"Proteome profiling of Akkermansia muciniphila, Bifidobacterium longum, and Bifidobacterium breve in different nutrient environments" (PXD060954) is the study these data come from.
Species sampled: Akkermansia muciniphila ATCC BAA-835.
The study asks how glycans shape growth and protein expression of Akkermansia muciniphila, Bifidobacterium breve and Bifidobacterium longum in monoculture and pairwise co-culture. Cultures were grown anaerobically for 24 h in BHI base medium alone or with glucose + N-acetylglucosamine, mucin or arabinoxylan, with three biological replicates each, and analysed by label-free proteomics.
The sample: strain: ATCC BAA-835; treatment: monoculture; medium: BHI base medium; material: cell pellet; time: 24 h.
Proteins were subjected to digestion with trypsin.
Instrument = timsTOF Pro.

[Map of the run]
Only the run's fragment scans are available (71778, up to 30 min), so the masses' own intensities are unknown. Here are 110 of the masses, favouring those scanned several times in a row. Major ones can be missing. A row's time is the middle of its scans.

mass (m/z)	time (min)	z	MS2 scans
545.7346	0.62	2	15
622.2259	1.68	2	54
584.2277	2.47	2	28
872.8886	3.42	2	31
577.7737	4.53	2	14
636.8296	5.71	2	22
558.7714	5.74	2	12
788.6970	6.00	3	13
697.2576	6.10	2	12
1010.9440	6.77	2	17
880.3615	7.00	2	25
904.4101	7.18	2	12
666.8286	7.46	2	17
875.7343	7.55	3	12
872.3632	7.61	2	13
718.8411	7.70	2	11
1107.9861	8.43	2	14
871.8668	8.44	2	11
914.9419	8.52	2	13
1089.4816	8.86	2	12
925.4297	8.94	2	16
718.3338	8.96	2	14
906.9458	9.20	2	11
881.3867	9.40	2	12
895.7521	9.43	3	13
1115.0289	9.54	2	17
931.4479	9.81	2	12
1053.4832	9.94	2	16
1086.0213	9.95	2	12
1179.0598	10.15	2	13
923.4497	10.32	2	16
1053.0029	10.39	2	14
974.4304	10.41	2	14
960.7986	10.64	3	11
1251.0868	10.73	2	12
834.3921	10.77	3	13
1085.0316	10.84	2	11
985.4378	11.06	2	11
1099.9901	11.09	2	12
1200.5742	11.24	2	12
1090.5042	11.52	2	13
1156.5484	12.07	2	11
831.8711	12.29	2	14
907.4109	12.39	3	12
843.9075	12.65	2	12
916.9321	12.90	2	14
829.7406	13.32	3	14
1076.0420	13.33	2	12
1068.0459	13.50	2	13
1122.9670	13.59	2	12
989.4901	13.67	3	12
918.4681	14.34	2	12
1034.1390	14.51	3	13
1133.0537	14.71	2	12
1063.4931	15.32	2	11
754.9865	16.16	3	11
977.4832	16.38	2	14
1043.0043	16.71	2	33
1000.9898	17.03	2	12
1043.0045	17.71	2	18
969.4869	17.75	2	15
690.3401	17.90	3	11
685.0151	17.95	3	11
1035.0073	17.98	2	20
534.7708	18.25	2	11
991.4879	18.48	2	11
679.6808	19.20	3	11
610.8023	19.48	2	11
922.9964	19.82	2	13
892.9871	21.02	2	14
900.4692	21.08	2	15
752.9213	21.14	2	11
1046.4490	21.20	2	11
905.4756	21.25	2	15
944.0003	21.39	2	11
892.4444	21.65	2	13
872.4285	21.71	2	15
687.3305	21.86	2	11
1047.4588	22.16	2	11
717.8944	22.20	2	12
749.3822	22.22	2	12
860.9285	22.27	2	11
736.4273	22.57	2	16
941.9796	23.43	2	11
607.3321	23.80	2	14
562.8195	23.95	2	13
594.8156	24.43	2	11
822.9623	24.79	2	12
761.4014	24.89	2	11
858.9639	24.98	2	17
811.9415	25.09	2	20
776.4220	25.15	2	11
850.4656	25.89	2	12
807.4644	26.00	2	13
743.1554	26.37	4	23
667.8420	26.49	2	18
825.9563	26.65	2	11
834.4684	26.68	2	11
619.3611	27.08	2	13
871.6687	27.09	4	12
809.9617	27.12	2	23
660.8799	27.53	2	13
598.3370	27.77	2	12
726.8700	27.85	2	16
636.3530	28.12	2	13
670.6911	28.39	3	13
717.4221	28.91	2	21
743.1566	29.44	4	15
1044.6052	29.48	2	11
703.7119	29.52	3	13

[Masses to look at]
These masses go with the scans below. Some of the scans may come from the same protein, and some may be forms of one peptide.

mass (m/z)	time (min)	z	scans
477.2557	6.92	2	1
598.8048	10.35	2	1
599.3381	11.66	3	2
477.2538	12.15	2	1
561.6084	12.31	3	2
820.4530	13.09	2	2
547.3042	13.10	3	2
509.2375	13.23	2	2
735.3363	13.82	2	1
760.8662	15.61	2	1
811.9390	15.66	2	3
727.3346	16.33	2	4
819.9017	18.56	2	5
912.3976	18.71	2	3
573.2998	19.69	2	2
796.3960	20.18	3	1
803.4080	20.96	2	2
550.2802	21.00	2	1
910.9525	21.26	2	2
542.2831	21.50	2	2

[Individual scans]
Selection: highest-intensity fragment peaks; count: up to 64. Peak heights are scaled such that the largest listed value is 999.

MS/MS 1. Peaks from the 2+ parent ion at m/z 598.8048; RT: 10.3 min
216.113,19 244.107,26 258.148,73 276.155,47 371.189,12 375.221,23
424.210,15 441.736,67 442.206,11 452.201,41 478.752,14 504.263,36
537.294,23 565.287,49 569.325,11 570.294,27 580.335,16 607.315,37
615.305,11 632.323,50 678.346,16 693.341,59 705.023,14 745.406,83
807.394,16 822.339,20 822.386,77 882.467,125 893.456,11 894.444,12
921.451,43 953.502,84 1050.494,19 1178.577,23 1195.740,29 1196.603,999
Peak labels:
- 276.155: y2
- 375.221: y3
- 504.263: y4
- 632.323: y5
- 745.406: y6
- 882.467: y7
- 441.736: y7++
- 953.502: y8
- 570.294: y9++
- 244.107: b2
- 452.201: b4
- 565.287: b5
- 693.341: b6
- 822.386: b7
- 921.451: b8
- 1050.494: b9
- 216.113: a2
- 424.210: a4
- 537.294: a5
- 893.456: a8
- 1196.603: prec
- 371.189: internal-LQE
Proposed sequence: GWAHLQEVEK (confidence 0.99)

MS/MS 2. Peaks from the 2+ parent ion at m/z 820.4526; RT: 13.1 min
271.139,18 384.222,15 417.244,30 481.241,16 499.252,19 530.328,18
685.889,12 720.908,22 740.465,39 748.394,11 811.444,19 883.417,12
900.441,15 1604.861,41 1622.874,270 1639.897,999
Peak labels:
- 417.244: y4
- 530.328: y5
- 740.465: y7
- 720.908: y14++
- 271.139: b3
- 384.222: b4
- 499.252: b5
- 900.441: b9
- 481.241: b5-H2O
- 883.417: b9-NH3
- 811.444: prec-H2O++
- 1639.897: prec
Proposed sequence: QAAIDSGKEPIIGVNK (confidence 0.90)

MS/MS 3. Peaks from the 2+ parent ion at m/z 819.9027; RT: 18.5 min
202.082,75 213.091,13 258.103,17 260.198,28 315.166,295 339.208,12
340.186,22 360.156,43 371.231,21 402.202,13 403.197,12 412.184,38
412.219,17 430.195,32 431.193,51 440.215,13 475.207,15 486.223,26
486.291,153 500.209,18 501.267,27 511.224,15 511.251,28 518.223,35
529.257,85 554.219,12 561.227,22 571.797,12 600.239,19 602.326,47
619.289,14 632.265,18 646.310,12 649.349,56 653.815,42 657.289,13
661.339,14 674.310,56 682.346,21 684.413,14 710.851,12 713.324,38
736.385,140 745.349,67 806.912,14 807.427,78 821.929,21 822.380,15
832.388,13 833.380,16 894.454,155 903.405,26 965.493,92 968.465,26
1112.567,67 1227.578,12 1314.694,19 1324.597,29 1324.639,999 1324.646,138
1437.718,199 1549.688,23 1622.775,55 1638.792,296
Peak labels:
- 260.198: y2
- 486.291: y4
- 649.349: y5
- 736.385: y6
- 807.427: y7
- 894.454: y8
- 965.493: y9
- 1112.567: y10
- 1227.578: y11
- 1324.639: y12
- 1437.718: y13
- 202.082: b2
- 315.166: b3
- 412.219: b4
- 674.310: b6
- 745.349: b7
- 832.388: b8
- 903.405: b9
- 371.231: y3-H2O
- 653.815: y12-H2O++
- 710.851: y13-NH3++
- 657.289: b6-NH3
- 1638.792: prec
- 340.186: internal-PEI
- 360.156: internal-PDF
- 431.193: internal-PDFA
- 440.215: internal-NIPD
- 518.223: internal-PDFAS
Proposed sequence: SNIPDFASASYPEIK (confidence 0.99)

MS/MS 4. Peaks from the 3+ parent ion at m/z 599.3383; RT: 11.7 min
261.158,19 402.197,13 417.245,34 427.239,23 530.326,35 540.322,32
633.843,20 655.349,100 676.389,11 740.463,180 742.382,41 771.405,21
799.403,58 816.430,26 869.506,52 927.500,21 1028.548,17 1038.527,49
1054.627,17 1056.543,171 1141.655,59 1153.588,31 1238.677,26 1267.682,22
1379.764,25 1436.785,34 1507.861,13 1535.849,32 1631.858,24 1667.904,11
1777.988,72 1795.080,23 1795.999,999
Compared with scan 2, the neutral mass is about 156.10 Da heavier. Recurring here: scan 2's y4, y5 and y7. Moved by the same mass: scan 2's b3 to 427.239 (b4 here), b4 to 540.322 (b5 here), b5 to 655.349 (b6 here), b9 to 1056.543 (b10 here).
Peak labels:
- 261.158: y2
- 417.245: y4
- 530.326: y5
- 740.463: y7
- 869.506: y8
- 1054.627: y10
- 1141.655: y11
- 427.239: b4
- 540.322: b5
- 655.349: b6
- 742.382: b7
- 799.403: b8
- 927.500: b9
- 1056.543: b10
- 1153.588: b11
- 633.843: b12++
- 1379.764: b13
- 1436.785: b14
- 1535.849: b15
- 1238.677: y12-H2O
- 676.389: y13-H2O++
- 1038.527: b10-H2O
- 1631.858: b16-H2O
- 771.405: a8
- 1028.548: a10
- 1507.861: a15
- 1795.999: prec
- 402.197: internal-SGKE
Proposed sequence: RQAAIDSGKEPIIGVNK (confidence 0.99)

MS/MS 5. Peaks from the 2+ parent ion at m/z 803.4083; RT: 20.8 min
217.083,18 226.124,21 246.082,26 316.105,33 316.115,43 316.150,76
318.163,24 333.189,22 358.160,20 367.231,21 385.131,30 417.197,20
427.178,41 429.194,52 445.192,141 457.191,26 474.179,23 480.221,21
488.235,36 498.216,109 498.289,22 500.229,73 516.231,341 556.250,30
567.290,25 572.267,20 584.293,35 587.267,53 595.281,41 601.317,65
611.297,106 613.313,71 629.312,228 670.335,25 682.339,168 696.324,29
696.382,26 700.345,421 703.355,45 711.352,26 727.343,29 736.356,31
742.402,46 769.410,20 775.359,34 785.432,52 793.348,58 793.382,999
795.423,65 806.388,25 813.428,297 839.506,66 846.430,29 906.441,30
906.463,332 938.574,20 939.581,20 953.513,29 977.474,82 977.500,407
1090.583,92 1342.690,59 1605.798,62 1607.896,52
Peak labels:
- 333.189: y3
- 595.281: y5
- 696.324: y6
- 793.382: y7
- 906.463: y8
- 977.500: y9
- 1090.583: y10
- 703.355: y13++
- 316.150: b3
- 445.192: b4
- 516.231: b5
- 629.312: b6
- 700.345: b7
- 813.428: b8
- 775.359: y7-H2O
- 427.178: b4-H2O
- 498.216: b5-H2O
- 611.297: b6-H2O
- 682.339: b7-H2O
- 795.423: b8-H2O
- 417.197: a4
- 488.235: a5
- 601.317: a6
- 785.432: a8
- 1605.798: prec
- 316.115: internal-DEA
- 358.160: internal-LDE
- 429.194: internal-LDEA
Proposed sequence: SLDEAIALPTDFSAR (confidence 0.99)

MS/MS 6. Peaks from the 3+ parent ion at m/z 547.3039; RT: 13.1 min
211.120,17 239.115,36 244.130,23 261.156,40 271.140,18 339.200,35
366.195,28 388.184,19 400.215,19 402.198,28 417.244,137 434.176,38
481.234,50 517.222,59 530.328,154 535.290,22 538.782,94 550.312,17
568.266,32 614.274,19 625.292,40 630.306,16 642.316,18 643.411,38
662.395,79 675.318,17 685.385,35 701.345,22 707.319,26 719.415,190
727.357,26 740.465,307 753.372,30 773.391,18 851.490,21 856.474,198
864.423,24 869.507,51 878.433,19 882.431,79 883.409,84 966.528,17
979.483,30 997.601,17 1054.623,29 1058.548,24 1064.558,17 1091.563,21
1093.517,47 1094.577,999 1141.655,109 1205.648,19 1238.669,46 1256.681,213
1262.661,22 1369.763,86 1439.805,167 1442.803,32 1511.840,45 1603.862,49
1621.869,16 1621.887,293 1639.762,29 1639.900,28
The same neutral mass as scan 2, at another charge and at about the same time. Recurring here: that scan's b3, y4, y5 and y7.
Peak labels:
- 261.156: y2
- 417.244: y4
- 530.328: y5
- 643.411: y6
- 740.465: y7
- 869.507: y8
- 997.601: y9
- 1054.623: y10
- 1141.655: y11
- 1256.681: y12
- 1369.763: y13
- 685.385: y13++
- 1511.840: y15
- 271.140: b3
- 244.130: y2-NH3
- 400.215: y4-NH3
- 851.490: y8-H2O
- 1238.669: y12-H2O
- 481.234: b5-H2O
- 568.266: b6-H2O
- 625.292: b7-H2O
- 882.431: b9-H2O
- 883.409: b9-NH3
- 979.483: b10-H2O
- 1205.648: b12-H2O
- 1262.661: b13-H2O
- 1639.900: prec
- 388.184: internal-DSGK
- 402.198: internal-SGKE
Proposed sequence: QAAIDSGKEPIIGVNK (confidence 0.99)

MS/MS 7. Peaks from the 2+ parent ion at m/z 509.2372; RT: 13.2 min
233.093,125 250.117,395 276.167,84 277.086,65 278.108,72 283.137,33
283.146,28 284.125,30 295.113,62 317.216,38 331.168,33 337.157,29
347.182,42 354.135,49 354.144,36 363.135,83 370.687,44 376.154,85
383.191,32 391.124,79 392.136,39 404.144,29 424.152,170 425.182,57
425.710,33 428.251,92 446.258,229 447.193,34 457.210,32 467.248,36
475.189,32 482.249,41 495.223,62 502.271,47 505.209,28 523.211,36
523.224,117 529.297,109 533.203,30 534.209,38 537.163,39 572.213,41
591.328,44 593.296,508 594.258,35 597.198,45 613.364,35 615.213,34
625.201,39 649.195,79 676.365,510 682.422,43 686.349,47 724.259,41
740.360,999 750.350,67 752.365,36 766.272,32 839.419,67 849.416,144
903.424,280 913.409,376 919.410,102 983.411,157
Peak labels:
- 317.216: y3
- 446.258: y4
- 593.296: y5
- 740.360: y6
- 370.687: y6++
- 903.424: y7
- 278.108: b2
- 425.182: b3
- 572.213: b4
- 428.251: y4-H2O
- 529.297: y5-CH4SO
- 676.365: y6-CH4SO
- 839.419: y7-CH4SO
- 250.117: a2
- 277.086: internal-M(+15.99)E
- 376.154: internal-M(+15.99)EV
- 424.152: internal-FM(+15.99)E
Proposed sequence: NYFM(+15.99)EVAK (confidence 0.99)

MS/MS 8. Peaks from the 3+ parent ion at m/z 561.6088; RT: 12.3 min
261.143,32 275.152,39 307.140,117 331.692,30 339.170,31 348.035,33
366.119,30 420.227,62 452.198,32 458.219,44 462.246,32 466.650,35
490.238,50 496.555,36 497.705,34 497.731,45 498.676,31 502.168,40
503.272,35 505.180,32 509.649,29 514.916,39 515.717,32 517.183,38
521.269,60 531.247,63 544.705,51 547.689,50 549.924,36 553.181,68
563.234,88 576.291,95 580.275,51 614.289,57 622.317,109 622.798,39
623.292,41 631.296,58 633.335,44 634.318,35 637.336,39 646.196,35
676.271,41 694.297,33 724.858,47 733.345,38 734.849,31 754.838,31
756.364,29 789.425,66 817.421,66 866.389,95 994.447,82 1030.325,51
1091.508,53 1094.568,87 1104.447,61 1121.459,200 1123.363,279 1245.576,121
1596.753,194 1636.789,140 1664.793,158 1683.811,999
Peak labels:
- 307.140: y2
- 420.227: y3
- 521.269: y4
- 261.143: y4++
- 622.317: y5
- 866.389: y7
- 994.447: y8
- 497.731: y8++
- 622.798: y10++
- 576.291: b5
- 817.421: b7
- 531.247: b9++
- 503.272: y4-H2O
- 733.345: y6-H2O
- 614.289: y10-NH3++
- 734.849: y12-NH3++
- 458.219: b8-NH3++
- 1245.576: b11-H2O
- 623.292: b11-H2O++
- 462.246: internal-T(-18.01)QLH
Proposed sequence: NT(-18.01)QLHLQDETTIC(+57.02)K (confidence 0.85)

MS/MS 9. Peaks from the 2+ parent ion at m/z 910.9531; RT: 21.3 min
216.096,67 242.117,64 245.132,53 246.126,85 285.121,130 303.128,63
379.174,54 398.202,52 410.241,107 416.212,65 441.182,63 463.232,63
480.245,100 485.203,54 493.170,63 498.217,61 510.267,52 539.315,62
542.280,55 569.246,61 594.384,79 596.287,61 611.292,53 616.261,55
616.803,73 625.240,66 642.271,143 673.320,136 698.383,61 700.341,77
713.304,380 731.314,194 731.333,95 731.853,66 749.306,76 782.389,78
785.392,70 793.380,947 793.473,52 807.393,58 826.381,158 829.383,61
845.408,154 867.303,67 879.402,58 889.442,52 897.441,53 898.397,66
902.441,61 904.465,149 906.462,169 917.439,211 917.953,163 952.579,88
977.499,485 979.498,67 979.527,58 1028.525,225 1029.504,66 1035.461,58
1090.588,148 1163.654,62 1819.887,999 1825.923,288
Against scan 5, the neutral mass is about 215.09 Da heavier. The peaks in common include that scan's y7, y8, y9 and y10. Shifted by that mass: scan 5's b5 to 731.314 (b7 here), b8 to 1028.525 (b10 here).
Peak labels:
- 793.380: y7
- 906.462: y8
- 977.499: y9
- 1090.588: y10
- 216.096: b2
- 303.128: b3
- 416.212: b4
- 731.314: b7
- 1028.525: b10
- 463.232: y4-NH3
- 889.442: y8-NH3
- 480.245: y9-H2O++
- 285.121: b3-H2O
- 398.202: b4-H2O
- 642.271: b6-H2O
- 713.304: b7-H2O
- 902.441: prec-NH3++
Proposed sequence: TNSLDEAIALPTDFSAR (confidence 0.90)

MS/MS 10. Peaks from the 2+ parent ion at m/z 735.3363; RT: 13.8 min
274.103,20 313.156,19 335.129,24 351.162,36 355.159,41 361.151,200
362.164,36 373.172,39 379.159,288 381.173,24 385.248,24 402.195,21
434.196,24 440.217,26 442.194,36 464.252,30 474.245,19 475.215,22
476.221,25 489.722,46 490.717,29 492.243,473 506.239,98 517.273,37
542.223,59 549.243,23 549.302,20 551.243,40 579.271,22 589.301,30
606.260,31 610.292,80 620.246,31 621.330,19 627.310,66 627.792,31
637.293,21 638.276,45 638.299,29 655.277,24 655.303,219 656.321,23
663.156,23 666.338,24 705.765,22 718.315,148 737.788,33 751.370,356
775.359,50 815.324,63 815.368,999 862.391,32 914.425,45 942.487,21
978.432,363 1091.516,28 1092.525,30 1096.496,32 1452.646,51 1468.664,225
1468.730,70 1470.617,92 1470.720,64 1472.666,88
Peak labels:
- 506.239: y4
- 718.315: y6
- 815.368: y7
- 978.432: y8
- 489.722: y8++
- 1091.516: y9
- 627.792: y10++
- 379.159: b3
- 492.243: b4
- 655.303: b5
- 751.370: y7-CH4SO
- 361.151: b3-H2O
- 475.215: b4-NH3
- 637.293: b5-H2O
- 638.276: b5-NH3
- 351.162: a3
- 464.252: a4
- 627.310: a5
- 440.217: internal-YIY
- 1092.525: y9 iso1
Proposed sequence: NTYIYPPDPSM(+15.99)R (confidence 0.99)
Probably co-isolated: DASVSFSEEDINR, charge 2, m/z 734.83; its peaks: b3 274.103, b4 373.172, y4 517.273, y6 775.359, y7 862.391

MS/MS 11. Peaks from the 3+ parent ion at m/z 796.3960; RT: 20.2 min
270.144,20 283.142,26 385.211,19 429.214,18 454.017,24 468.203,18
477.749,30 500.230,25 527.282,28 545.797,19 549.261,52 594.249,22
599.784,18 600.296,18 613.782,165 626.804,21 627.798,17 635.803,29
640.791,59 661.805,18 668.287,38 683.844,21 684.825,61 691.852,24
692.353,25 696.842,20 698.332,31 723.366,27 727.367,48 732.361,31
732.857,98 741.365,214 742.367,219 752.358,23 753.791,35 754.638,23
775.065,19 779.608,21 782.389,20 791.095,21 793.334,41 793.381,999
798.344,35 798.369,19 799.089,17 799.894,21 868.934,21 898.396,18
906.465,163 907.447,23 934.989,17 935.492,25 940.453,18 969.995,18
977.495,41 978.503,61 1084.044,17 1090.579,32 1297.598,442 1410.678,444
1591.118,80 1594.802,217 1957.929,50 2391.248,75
Compared with scan 9, the neutral mass is about 566.27 Da heavier. Shared peaks include scan 9's y7, y8, y9 and y10. Shifted by that mass: that scan's b2 to 782.389 (b7 here), b7 to 1297.598 (b12 here), b10 to 1594.802 (b15 here).
Peak labels:
- 793.381: y7
- 906.465: y8
- 977.495: y9
- 1090.579: y10
- 545.797: y10++
- 1957.929: y18
- 782.389: b7
- 549.261: b10++
- 613.782: b11++
- 1297.598: b12
- 1410.678: b13
- 741.365: b14++
- 1594.802: b15
- 640.791: b12-NH3++
- 696.842: b13-H2O++
- 732.361: b14-H2O++
- 732.857: b14-NH3++
Proposed sequence: TQSLHTNSLDEAIALPTDFSAR (confidence 0.90)

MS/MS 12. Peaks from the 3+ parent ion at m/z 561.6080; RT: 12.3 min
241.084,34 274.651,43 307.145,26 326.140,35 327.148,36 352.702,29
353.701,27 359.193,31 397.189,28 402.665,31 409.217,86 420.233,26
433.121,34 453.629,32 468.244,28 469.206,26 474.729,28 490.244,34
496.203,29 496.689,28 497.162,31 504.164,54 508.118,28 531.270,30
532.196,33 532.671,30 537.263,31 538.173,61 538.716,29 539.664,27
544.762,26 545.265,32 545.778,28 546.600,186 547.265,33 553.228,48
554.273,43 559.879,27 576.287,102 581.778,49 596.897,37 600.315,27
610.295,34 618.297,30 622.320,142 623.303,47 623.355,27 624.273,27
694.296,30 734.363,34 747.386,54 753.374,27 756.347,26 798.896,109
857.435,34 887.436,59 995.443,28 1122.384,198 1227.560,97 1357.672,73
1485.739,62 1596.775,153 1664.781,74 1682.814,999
The same precursor as scan 8 and at about the same time. Shared peaks include scan 8's b5, y2, y3 and y5.
Peak labels:
- 307.145: y2
- 420.233: y3
- 622.320: y5
- 554.273: y9++
- 1357.672: y11
- 1485.739: y12
- 326.140: b3
- 576.287: b5
- 409.217: b7++
- 581.778: b10++
- 545.265: y9-H2O++
- 1227.560: y10-NH3
- 734.363: y12-H2O++
- 623.303: b11-H2O++
- 1682.814: prec
Proposed sequence: NT(-18.01)QLHLQDETTIC(+57.02)K (confidence 0.80)

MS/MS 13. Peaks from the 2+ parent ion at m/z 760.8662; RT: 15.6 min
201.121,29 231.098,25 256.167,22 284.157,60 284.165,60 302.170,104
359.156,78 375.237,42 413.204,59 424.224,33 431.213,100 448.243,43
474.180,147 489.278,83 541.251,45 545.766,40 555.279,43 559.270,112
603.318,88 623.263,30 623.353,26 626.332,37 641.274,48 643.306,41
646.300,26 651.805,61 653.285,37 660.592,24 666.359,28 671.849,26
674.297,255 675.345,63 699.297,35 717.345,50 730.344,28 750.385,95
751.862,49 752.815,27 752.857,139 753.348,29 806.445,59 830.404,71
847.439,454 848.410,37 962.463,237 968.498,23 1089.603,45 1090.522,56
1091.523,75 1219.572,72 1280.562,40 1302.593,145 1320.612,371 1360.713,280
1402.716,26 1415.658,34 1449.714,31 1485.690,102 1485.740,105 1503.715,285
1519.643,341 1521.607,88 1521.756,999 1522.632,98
Peak labels:
- 375.237: y3
- 489.278: y4
- 603.318: y5
- 750.385: y6
- 847.439: y7
- 424.224: y7++
- 962.463: y8
- 1090.522: y9
- 545.766: y9++
- 1219.572: y10
- 1320.612: y11
- 717.345: y12++
- 201.121: b2
- 302.170: b3
- 431.213: b4
- 559.270: b5
- 674.297: b6
- 830.404: y7-NH3
- 1302.593: y11-H2O
- 651.805: y11-H2O++
- 284.157: b3-H2O
- 413.204: b4-H2O
- 753.348: b7-H2O
- 646.300: a6
- 751.862: prec-H2O++
- 231.098: internal-TE
- 359.156: internal-TEQ
- 474.180: internal-TEQD
- 1091.523: y9 iso1
Proposed sequence: SLTEQDPFNNVTR (confidence 0.99)

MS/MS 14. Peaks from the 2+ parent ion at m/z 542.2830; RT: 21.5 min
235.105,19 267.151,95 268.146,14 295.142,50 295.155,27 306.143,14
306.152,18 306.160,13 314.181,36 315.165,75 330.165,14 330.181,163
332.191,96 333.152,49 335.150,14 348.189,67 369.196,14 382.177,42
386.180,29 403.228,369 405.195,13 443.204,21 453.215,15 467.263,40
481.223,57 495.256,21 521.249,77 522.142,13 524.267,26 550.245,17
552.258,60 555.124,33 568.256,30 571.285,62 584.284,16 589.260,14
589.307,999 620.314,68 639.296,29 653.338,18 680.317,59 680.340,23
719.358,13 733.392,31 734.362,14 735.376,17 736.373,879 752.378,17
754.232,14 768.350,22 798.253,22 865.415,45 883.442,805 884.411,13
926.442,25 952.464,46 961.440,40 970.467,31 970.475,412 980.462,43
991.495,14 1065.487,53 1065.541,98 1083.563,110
Peak labels:
- 332.191: y3
- 403.228: y4
- 589.307: y5
- 295.155: y5++
- 736.373: y6
- 883.442: y7
- 970.475: y8
- 348.189: b3
- 495.256: b4
- 752.378: b6
- 314.181: y3-H2O
- 315.165: y3-NH3
- 952.464: y8-H2O
- 330.181: b3-H2O
- 734.362: b6-H2O
- 467.263: a4
- 1083.563: prec
- 235.105: internal-SF
- 295.142: internal-FF
- 382.177: internal-SFF
- 386.180: internal-WAQ
- 443.204: internal-WAQG
- 481.223: internal-FFW
- 552.258: internal-FFWA
- 568.256: internal-SFFW
Proposed sequence: LSFFWAQGK (confidence 0.99)

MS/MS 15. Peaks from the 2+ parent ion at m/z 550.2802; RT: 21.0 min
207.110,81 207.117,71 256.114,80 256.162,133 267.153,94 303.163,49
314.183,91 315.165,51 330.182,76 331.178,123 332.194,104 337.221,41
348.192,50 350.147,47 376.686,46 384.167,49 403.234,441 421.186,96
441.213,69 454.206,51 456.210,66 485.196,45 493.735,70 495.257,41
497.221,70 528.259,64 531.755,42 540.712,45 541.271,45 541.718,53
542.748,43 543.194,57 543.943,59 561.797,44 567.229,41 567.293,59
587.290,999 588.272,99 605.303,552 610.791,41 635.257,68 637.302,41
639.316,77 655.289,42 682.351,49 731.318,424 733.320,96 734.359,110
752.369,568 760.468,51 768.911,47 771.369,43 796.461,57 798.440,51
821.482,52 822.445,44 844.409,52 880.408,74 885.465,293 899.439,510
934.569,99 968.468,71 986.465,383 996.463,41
Compared with scan 14, the neutral mass is about 15.99 Da heavier. The peaks in common include that scan's b3, b4, y3 and y4. Shifted by that mass: scan 14's y5 to 605.303, y6 to 752.369, y7 to 899.439, y8 to 986.465.
Peak labels:
- 332.194: y3
- 403.234: y4
- 605.303: y5
- 752.369: y6
- 376.686: y6++
- 899.439: y7
- 986.465: y8
- 493.735: y8++
- 348.192: b3
- 495.257: b4
- 314.183: y3-H2O
- 315.165: y3-NH3
- 588.272: y5-NH3
- 968.468: y8-H2O
- 330.182: b3-H2O
- 541.271: prec-H2O++
- 350.147: internal-FW(+15.99)
- 421.186: internal-FW(+15.99)A
Proposed sequence: LSFFW(+15.99)AQGK (confidence 0.90)

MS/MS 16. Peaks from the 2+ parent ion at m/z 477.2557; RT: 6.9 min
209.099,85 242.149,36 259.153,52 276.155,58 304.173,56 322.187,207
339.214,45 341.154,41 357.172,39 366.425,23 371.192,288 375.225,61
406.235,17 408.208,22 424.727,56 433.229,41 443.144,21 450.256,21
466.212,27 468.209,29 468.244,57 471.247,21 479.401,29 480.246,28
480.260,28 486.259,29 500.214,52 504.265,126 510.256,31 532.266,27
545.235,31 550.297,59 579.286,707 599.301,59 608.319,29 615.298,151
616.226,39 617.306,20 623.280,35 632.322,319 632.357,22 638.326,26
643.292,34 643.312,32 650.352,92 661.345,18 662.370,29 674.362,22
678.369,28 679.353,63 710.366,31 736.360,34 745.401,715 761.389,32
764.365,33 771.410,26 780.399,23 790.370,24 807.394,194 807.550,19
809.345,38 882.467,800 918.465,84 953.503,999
Relative to scan 1, the neutral mass is about 243.10 Da lighter. Shared peaks include scan 1's y2, y3, y4, y5, y6 and y7. Moved by the same mass: that scan's b5 to 322.187 (b3 here), b7 to 579.286 (b5 here), b9 to 807.394 (b7 here).
Peak labels:
- 276.155: y2
- 375.225: y3
- 504.265: y4
- 632.322: y5
- 745.401: y6
- 882.467: y7
- 322.187: b3
- 579.286: b5
- 807.394: b7
- 486.259: y4-H2O
- 615.298: y5-NH3
- 433.229: y7-NH3++
- 304.173: b3-H2O
- 790.370: b7-NH3
- 468.244: prec-H2O++
- 953.503: prec
- 242.149: internal-LQ
- 371.192: internal-LQE
Proposed sequence: AHLQEVEK (confidence 0.99)

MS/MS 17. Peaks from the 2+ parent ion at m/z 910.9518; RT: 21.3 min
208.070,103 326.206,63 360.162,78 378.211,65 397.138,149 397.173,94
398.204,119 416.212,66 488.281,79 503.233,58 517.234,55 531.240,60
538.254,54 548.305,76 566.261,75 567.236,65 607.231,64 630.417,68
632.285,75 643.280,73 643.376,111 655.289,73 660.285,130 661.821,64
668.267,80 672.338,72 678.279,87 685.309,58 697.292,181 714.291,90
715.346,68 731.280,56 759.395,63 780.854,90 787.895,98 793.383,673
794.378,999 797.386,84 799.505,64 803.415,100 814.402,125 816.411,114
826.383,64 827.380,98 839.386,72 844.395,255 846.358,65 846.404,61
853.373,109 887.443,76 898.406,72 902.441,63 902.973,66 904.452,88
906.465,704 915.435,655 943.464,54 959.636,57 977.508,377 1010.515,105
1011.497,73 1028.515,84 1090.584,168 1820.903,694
Same precursor as scan 9 and at about the same time. The peaks in common include scan 9's b4, b10, y7, y8, y9 and y10.
Peak labels:
- 793.383: y7
- 906.465: y8
- 977.508: y9
- 1090.584: y10
- 803.415: y15++
- 416.212: b4
- 531.240: b5
- 660.285: b6
- 844.395: b8
- 915.435: b9
- 1028.515: b10
- 398.204: b4-H2O
- 714.291: b7-NH3
- 826.383: b8-H2O
- 827.380: b8-NH3
- 898.406: b9-NH3
- 1010.515: b10-H2O
- 1011.497: b10-NH3
- 632.285: a6
- 816.411: a8
- 887.443: a9
- 902.441: prec-NH3++
- 1820.903: prec
Proposed sequence: TNSLDEAIALPTDFSAR (confidence 0.99)

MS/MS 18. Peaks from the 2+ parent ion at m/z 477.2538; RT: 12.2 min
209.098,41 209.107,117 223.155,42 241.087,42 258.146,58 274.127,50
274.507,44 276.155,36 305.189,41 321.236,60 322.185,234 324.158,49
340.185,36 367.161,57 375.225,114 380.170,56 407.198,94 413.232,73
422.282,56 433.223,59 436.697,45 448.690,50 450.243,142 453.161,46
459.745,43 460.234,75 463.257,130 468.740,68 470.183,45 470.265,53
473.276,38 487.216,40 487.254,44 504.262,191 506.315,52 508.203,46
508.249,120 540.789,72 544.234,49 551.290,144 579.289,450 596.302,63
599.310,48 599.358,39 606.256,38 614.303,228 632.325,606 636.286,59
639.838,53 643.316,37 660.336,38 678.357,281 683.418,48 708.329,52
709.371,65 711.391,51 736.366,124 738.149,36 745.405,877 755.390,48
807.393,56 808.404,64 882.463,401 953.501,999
The same precursor as scan 16, but 5 min later. The peaks in common include that scan's b5, b7, y2, y3, y4, y5, y6 and y7.
Peak labels:
- 276.155: y2
- 375.225: y3
- 504.262: y4
- 632.325: y5
- 745.405: y6
- 882.463: y7
- 209.107: b2
- 322.185: b3
- 450.243: b4
- 579.289: b5
- 678.357: b6
- 807.393: b7
- 258.146: y2-H2O
- 614.303: y5-H2O
- 433.223: b4-NH3
- 660.336: b6-H2O
- 551.290: a5
- 468.740: prec-NH3++
- 953.501: prec
- 508.249: internal-HLQE
Proposed sequence: AHLQEVEK (confidence 0.99)

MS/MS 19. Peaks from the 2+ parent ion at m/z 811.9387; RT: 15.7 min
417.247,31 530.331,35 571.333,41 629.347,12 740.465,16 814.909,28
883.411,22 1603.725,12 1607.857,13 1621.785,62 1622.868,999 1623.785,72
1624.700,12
Relative to scan 6, this peptide measures about 17.03 Da lighter. Recurring here: scan 6's y4, y5 and y7.
Peak labels:
- 417.247: y4
- 530.331: y5
- 740.465: y7
- 571.333: y11++
- 883.411: b9
- 1622.868: prec
Proposed sequence: (-17.03)-QAAIDSGKEPIIGVNK (confidence 0.90)

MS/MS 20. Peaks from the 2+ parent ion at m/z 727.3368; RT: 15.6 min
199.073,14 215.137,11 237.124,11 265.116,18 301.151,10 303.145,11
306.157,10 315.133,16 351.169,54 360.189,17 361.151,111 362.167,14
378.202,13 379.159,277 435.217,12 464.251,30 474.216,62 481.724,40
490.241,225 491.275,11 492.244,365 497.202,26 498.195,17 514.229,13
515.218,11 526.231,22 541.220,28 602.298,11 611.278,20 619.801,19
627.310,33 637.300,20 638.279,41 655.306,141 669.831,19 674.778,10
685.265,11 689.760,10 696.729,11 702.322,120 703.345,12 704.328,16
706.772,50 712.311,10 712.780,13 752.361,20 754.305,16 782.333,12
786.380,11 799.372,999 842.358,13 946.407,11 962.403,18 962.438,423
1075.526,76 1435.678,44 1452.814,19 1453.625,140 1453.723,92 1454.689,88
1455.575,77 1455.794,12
Against scan 10, the neutral mass is about 16.00 Da lighter. Recurring here: scan 10's b3, b4 and b5. Shifted by that mass, divided by the ion's charge: scan 10's y4 to 490.241, y6 to 702.322, y7 to 799.372, y8 to 962.438, y8++ to 481.724.
Peak labels:
- 306.157: y2
- 490.241: y4
- 702.322: y6
- 799.372: y7
- 962.438: y8
- 481.724: y8++
- 1075.526: y9
- 619.801: y10++
- 379.159: b3
- 492.244: b4
- 655.306: b5
- 752.361: b6
- 611.278: y10-NH3++
- 199.073: b2-NH3
- 361.151: b3-H2O
- 637.300: b5-H2O
- 638.279: b5-NH3
- 351.169: a3
- 464.251: a4
- 627.310: a5
- 237.124: internal-TY-CO
- 265.116: internal-TY
- 360.189: internal-TYI-H2O
- 378.202: internal-TYI
Proposed sequence: NTYIYPPDPSMR (confidence 0.90)

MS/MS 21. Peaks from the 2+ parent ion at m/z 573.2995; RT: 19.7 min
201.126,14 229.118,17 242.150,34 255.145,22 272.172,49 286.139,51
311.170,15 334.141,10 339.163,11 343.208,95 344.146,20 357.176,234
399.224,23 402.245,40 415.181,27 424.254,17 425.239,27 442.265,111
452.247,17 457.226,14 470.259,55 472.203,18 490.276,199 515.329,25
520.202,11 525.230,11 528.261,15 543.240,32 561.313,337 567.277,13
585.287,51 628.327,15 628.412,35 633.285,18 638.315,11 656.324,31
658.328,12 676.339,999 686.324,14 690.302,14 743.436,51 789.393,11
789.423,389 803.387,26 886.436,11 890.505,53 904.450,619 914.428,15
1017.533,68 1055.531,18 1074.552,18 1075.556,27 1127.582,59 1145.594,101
Peak labels:
- 272.172: y2
- 343.208: y3
- 490.276: y4
- 561.313: y5
- 676.339: y6
- 789.423: y7
- 904.450: y8
- 1017.533: y9
- 1074.552: y10
- 242.150: b3
- 357.176: b4
- 470.259: b5
- 585.287: b6
- 656.324: b7
- 803.387: b8
- 255.145: y2-NH3
- 658.328: y6-H2O
- 886.436: y8-H2O
- 339.163: b4-H2O
- 452.247: b5-H2O
- 567.277: b6-H2O
- 638.315: b7-H2O
- 442.265: a5
- 628.327: a7
- 1145.594: prec
- 229.118: internal-ID
- 286.139: internal-GID
- 334.141: internal-DAF
- 344.146: internal-DID
- 399.224: internal-GIDI
- 415.181: internal-DIDA
- 457.226: internal-IDID
Proposed sequence: AGIDIDAFAPR (confidence 0.99)

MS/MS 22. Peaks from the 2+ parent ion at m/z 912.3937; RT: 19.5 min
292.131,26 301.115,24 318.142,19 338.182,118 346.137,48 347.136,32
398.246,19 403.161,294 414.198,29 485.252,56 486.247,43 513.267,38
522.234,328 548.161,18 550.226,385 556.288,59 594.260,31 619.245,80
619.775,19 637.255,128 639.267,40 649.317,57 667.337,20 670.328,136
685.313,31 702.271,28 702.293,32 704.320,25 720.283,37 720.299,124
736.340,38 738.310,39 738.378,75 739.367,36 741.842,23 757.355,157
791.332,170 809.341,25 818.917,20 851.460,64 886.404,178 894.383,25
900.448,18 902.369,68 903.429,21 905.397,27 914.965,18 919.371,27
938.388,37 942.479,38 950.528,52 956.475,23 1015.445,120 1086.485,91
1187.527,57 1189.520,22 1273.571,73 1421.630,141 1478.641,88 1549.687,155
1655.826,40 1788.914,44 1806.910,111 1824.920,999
Peak labels:
- 338.182: y2
- 485.252: y3
- 556.288: y4
- 670.328: y5
- 757.355: y6
- 886.404: y7
- 1015.445: y8
- 1086.485: y9
- 1187.527: y10
- 594.260: y10++
- 1421.630: y12
- 1478.641: y13
- 1549.687: y14
- 346.137: b3
- 403.161: b4
- 550.226: b5
- 637.255: b6
- 738.310: b7
- 809.341: b8
- 938.388: b9
- 619.245: b6-H2O
- 720.299: b7-H2O
- 791.332: b8-H2O
- 318.142: a3
- 522.234: a5
Proposed sequence: (-17.03)-QYAGFSTAEESNAFYR (confidence 0.99)

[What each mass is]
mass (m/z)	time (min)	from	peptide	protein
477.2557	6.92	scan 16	AHLQEVEK	methylmalonyl-CoA mutase (B2UNS8)
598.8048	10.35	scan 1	GWAHLQEVEK	methylmalonyl-CoA mutase (B2UNS8)
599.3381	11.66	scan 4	RQAAIDSGKEPIIGVNK	methylmalonyl-CoA mutase (B2UNS8)
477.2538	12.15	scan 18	AHLQEVEK	methylmalonyl-CoA mutase (B2UNS8)
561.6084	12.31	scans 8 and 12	NT(-18.01)QLHLQDETTIC(+57.02)K	methylmalonyl-CoA mutase (B2UNS8)
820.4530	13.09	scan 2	QAAIDSGKEPIIGVNK	methylmalonyl-CoA mutase (B2UNS8)
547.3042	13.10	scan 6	QAAIDSGKEPIIGVNK	methylmalonyl-CoA mutase (B2UNS8)
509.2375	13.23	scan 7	NYFM(+15.99)EVAK	methylmalonyl-CoA mutase (B2UNS8)
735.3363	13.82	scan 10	NTYIYPPDPSM(+15.99)R	methylmalonyl-CoA mutase (B2UNS8)
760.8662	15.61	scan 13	SLTEQDPFNNVTR	methylmalonyl-CoA mutase (B2UNS8)
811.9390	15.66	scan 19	(-17.03)-QAAIDSGKEPIIGVNK	methylmalonyl-CoA mutase (B2UNS8)
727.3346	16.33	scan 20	NTYIYPPDPSMR	methylmalonyl-CoA mutase (B2UNS8)
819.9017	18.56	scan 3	SNIPDFASASYPEIK	methylmalonyl-CoA mutase (B2UNS8)
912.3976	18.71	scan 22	(-17.03)-QYAGFSTAEESNAFYR	methylmalonyl-CoA mutase (B2UNS8)
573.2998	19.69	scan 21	AGIDIDAFAPR	methylmalonyl-CoA mutase (B2UNS8)
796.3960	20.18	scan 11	TQSLHTNSLDEAIALPTDFSAR	methylmalonyl-CoA mutase (B2UNS8)
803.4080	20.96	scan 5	SLDEAIALPTDFSAR	methylmalonyl-CoA mutase (B2UNS8)
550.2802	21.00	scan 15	LSFFW(+15.99)AQGK	methylmalonyl-CoA mutase (B2UNS8)
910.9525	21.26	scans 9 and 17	TNSLDEAIALPTDFSAR	methylmalonyl-CoA mutase (B2UNS8)
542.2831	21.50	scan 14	LSFFWAQGK	methylmalonyl-CoA mutase (B2UNS8)

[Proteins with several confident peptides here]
- Scans 1, 2, 3, 4, 5, 6, 7, 8, 9, 10, 11, 13, 14, 15, 16, 17, 18, 19, 20, 21 and 22: 15 peptides of methylmalonyl-CoA mutase (Amuc_1983, B2UNS8). These scans cover residues 2-16, 79-94, 199-210, 264-291, 326-338, 351-372, 376-389, 411-420 and 444-460 of its 714 residues. Scan 12 may belong here too.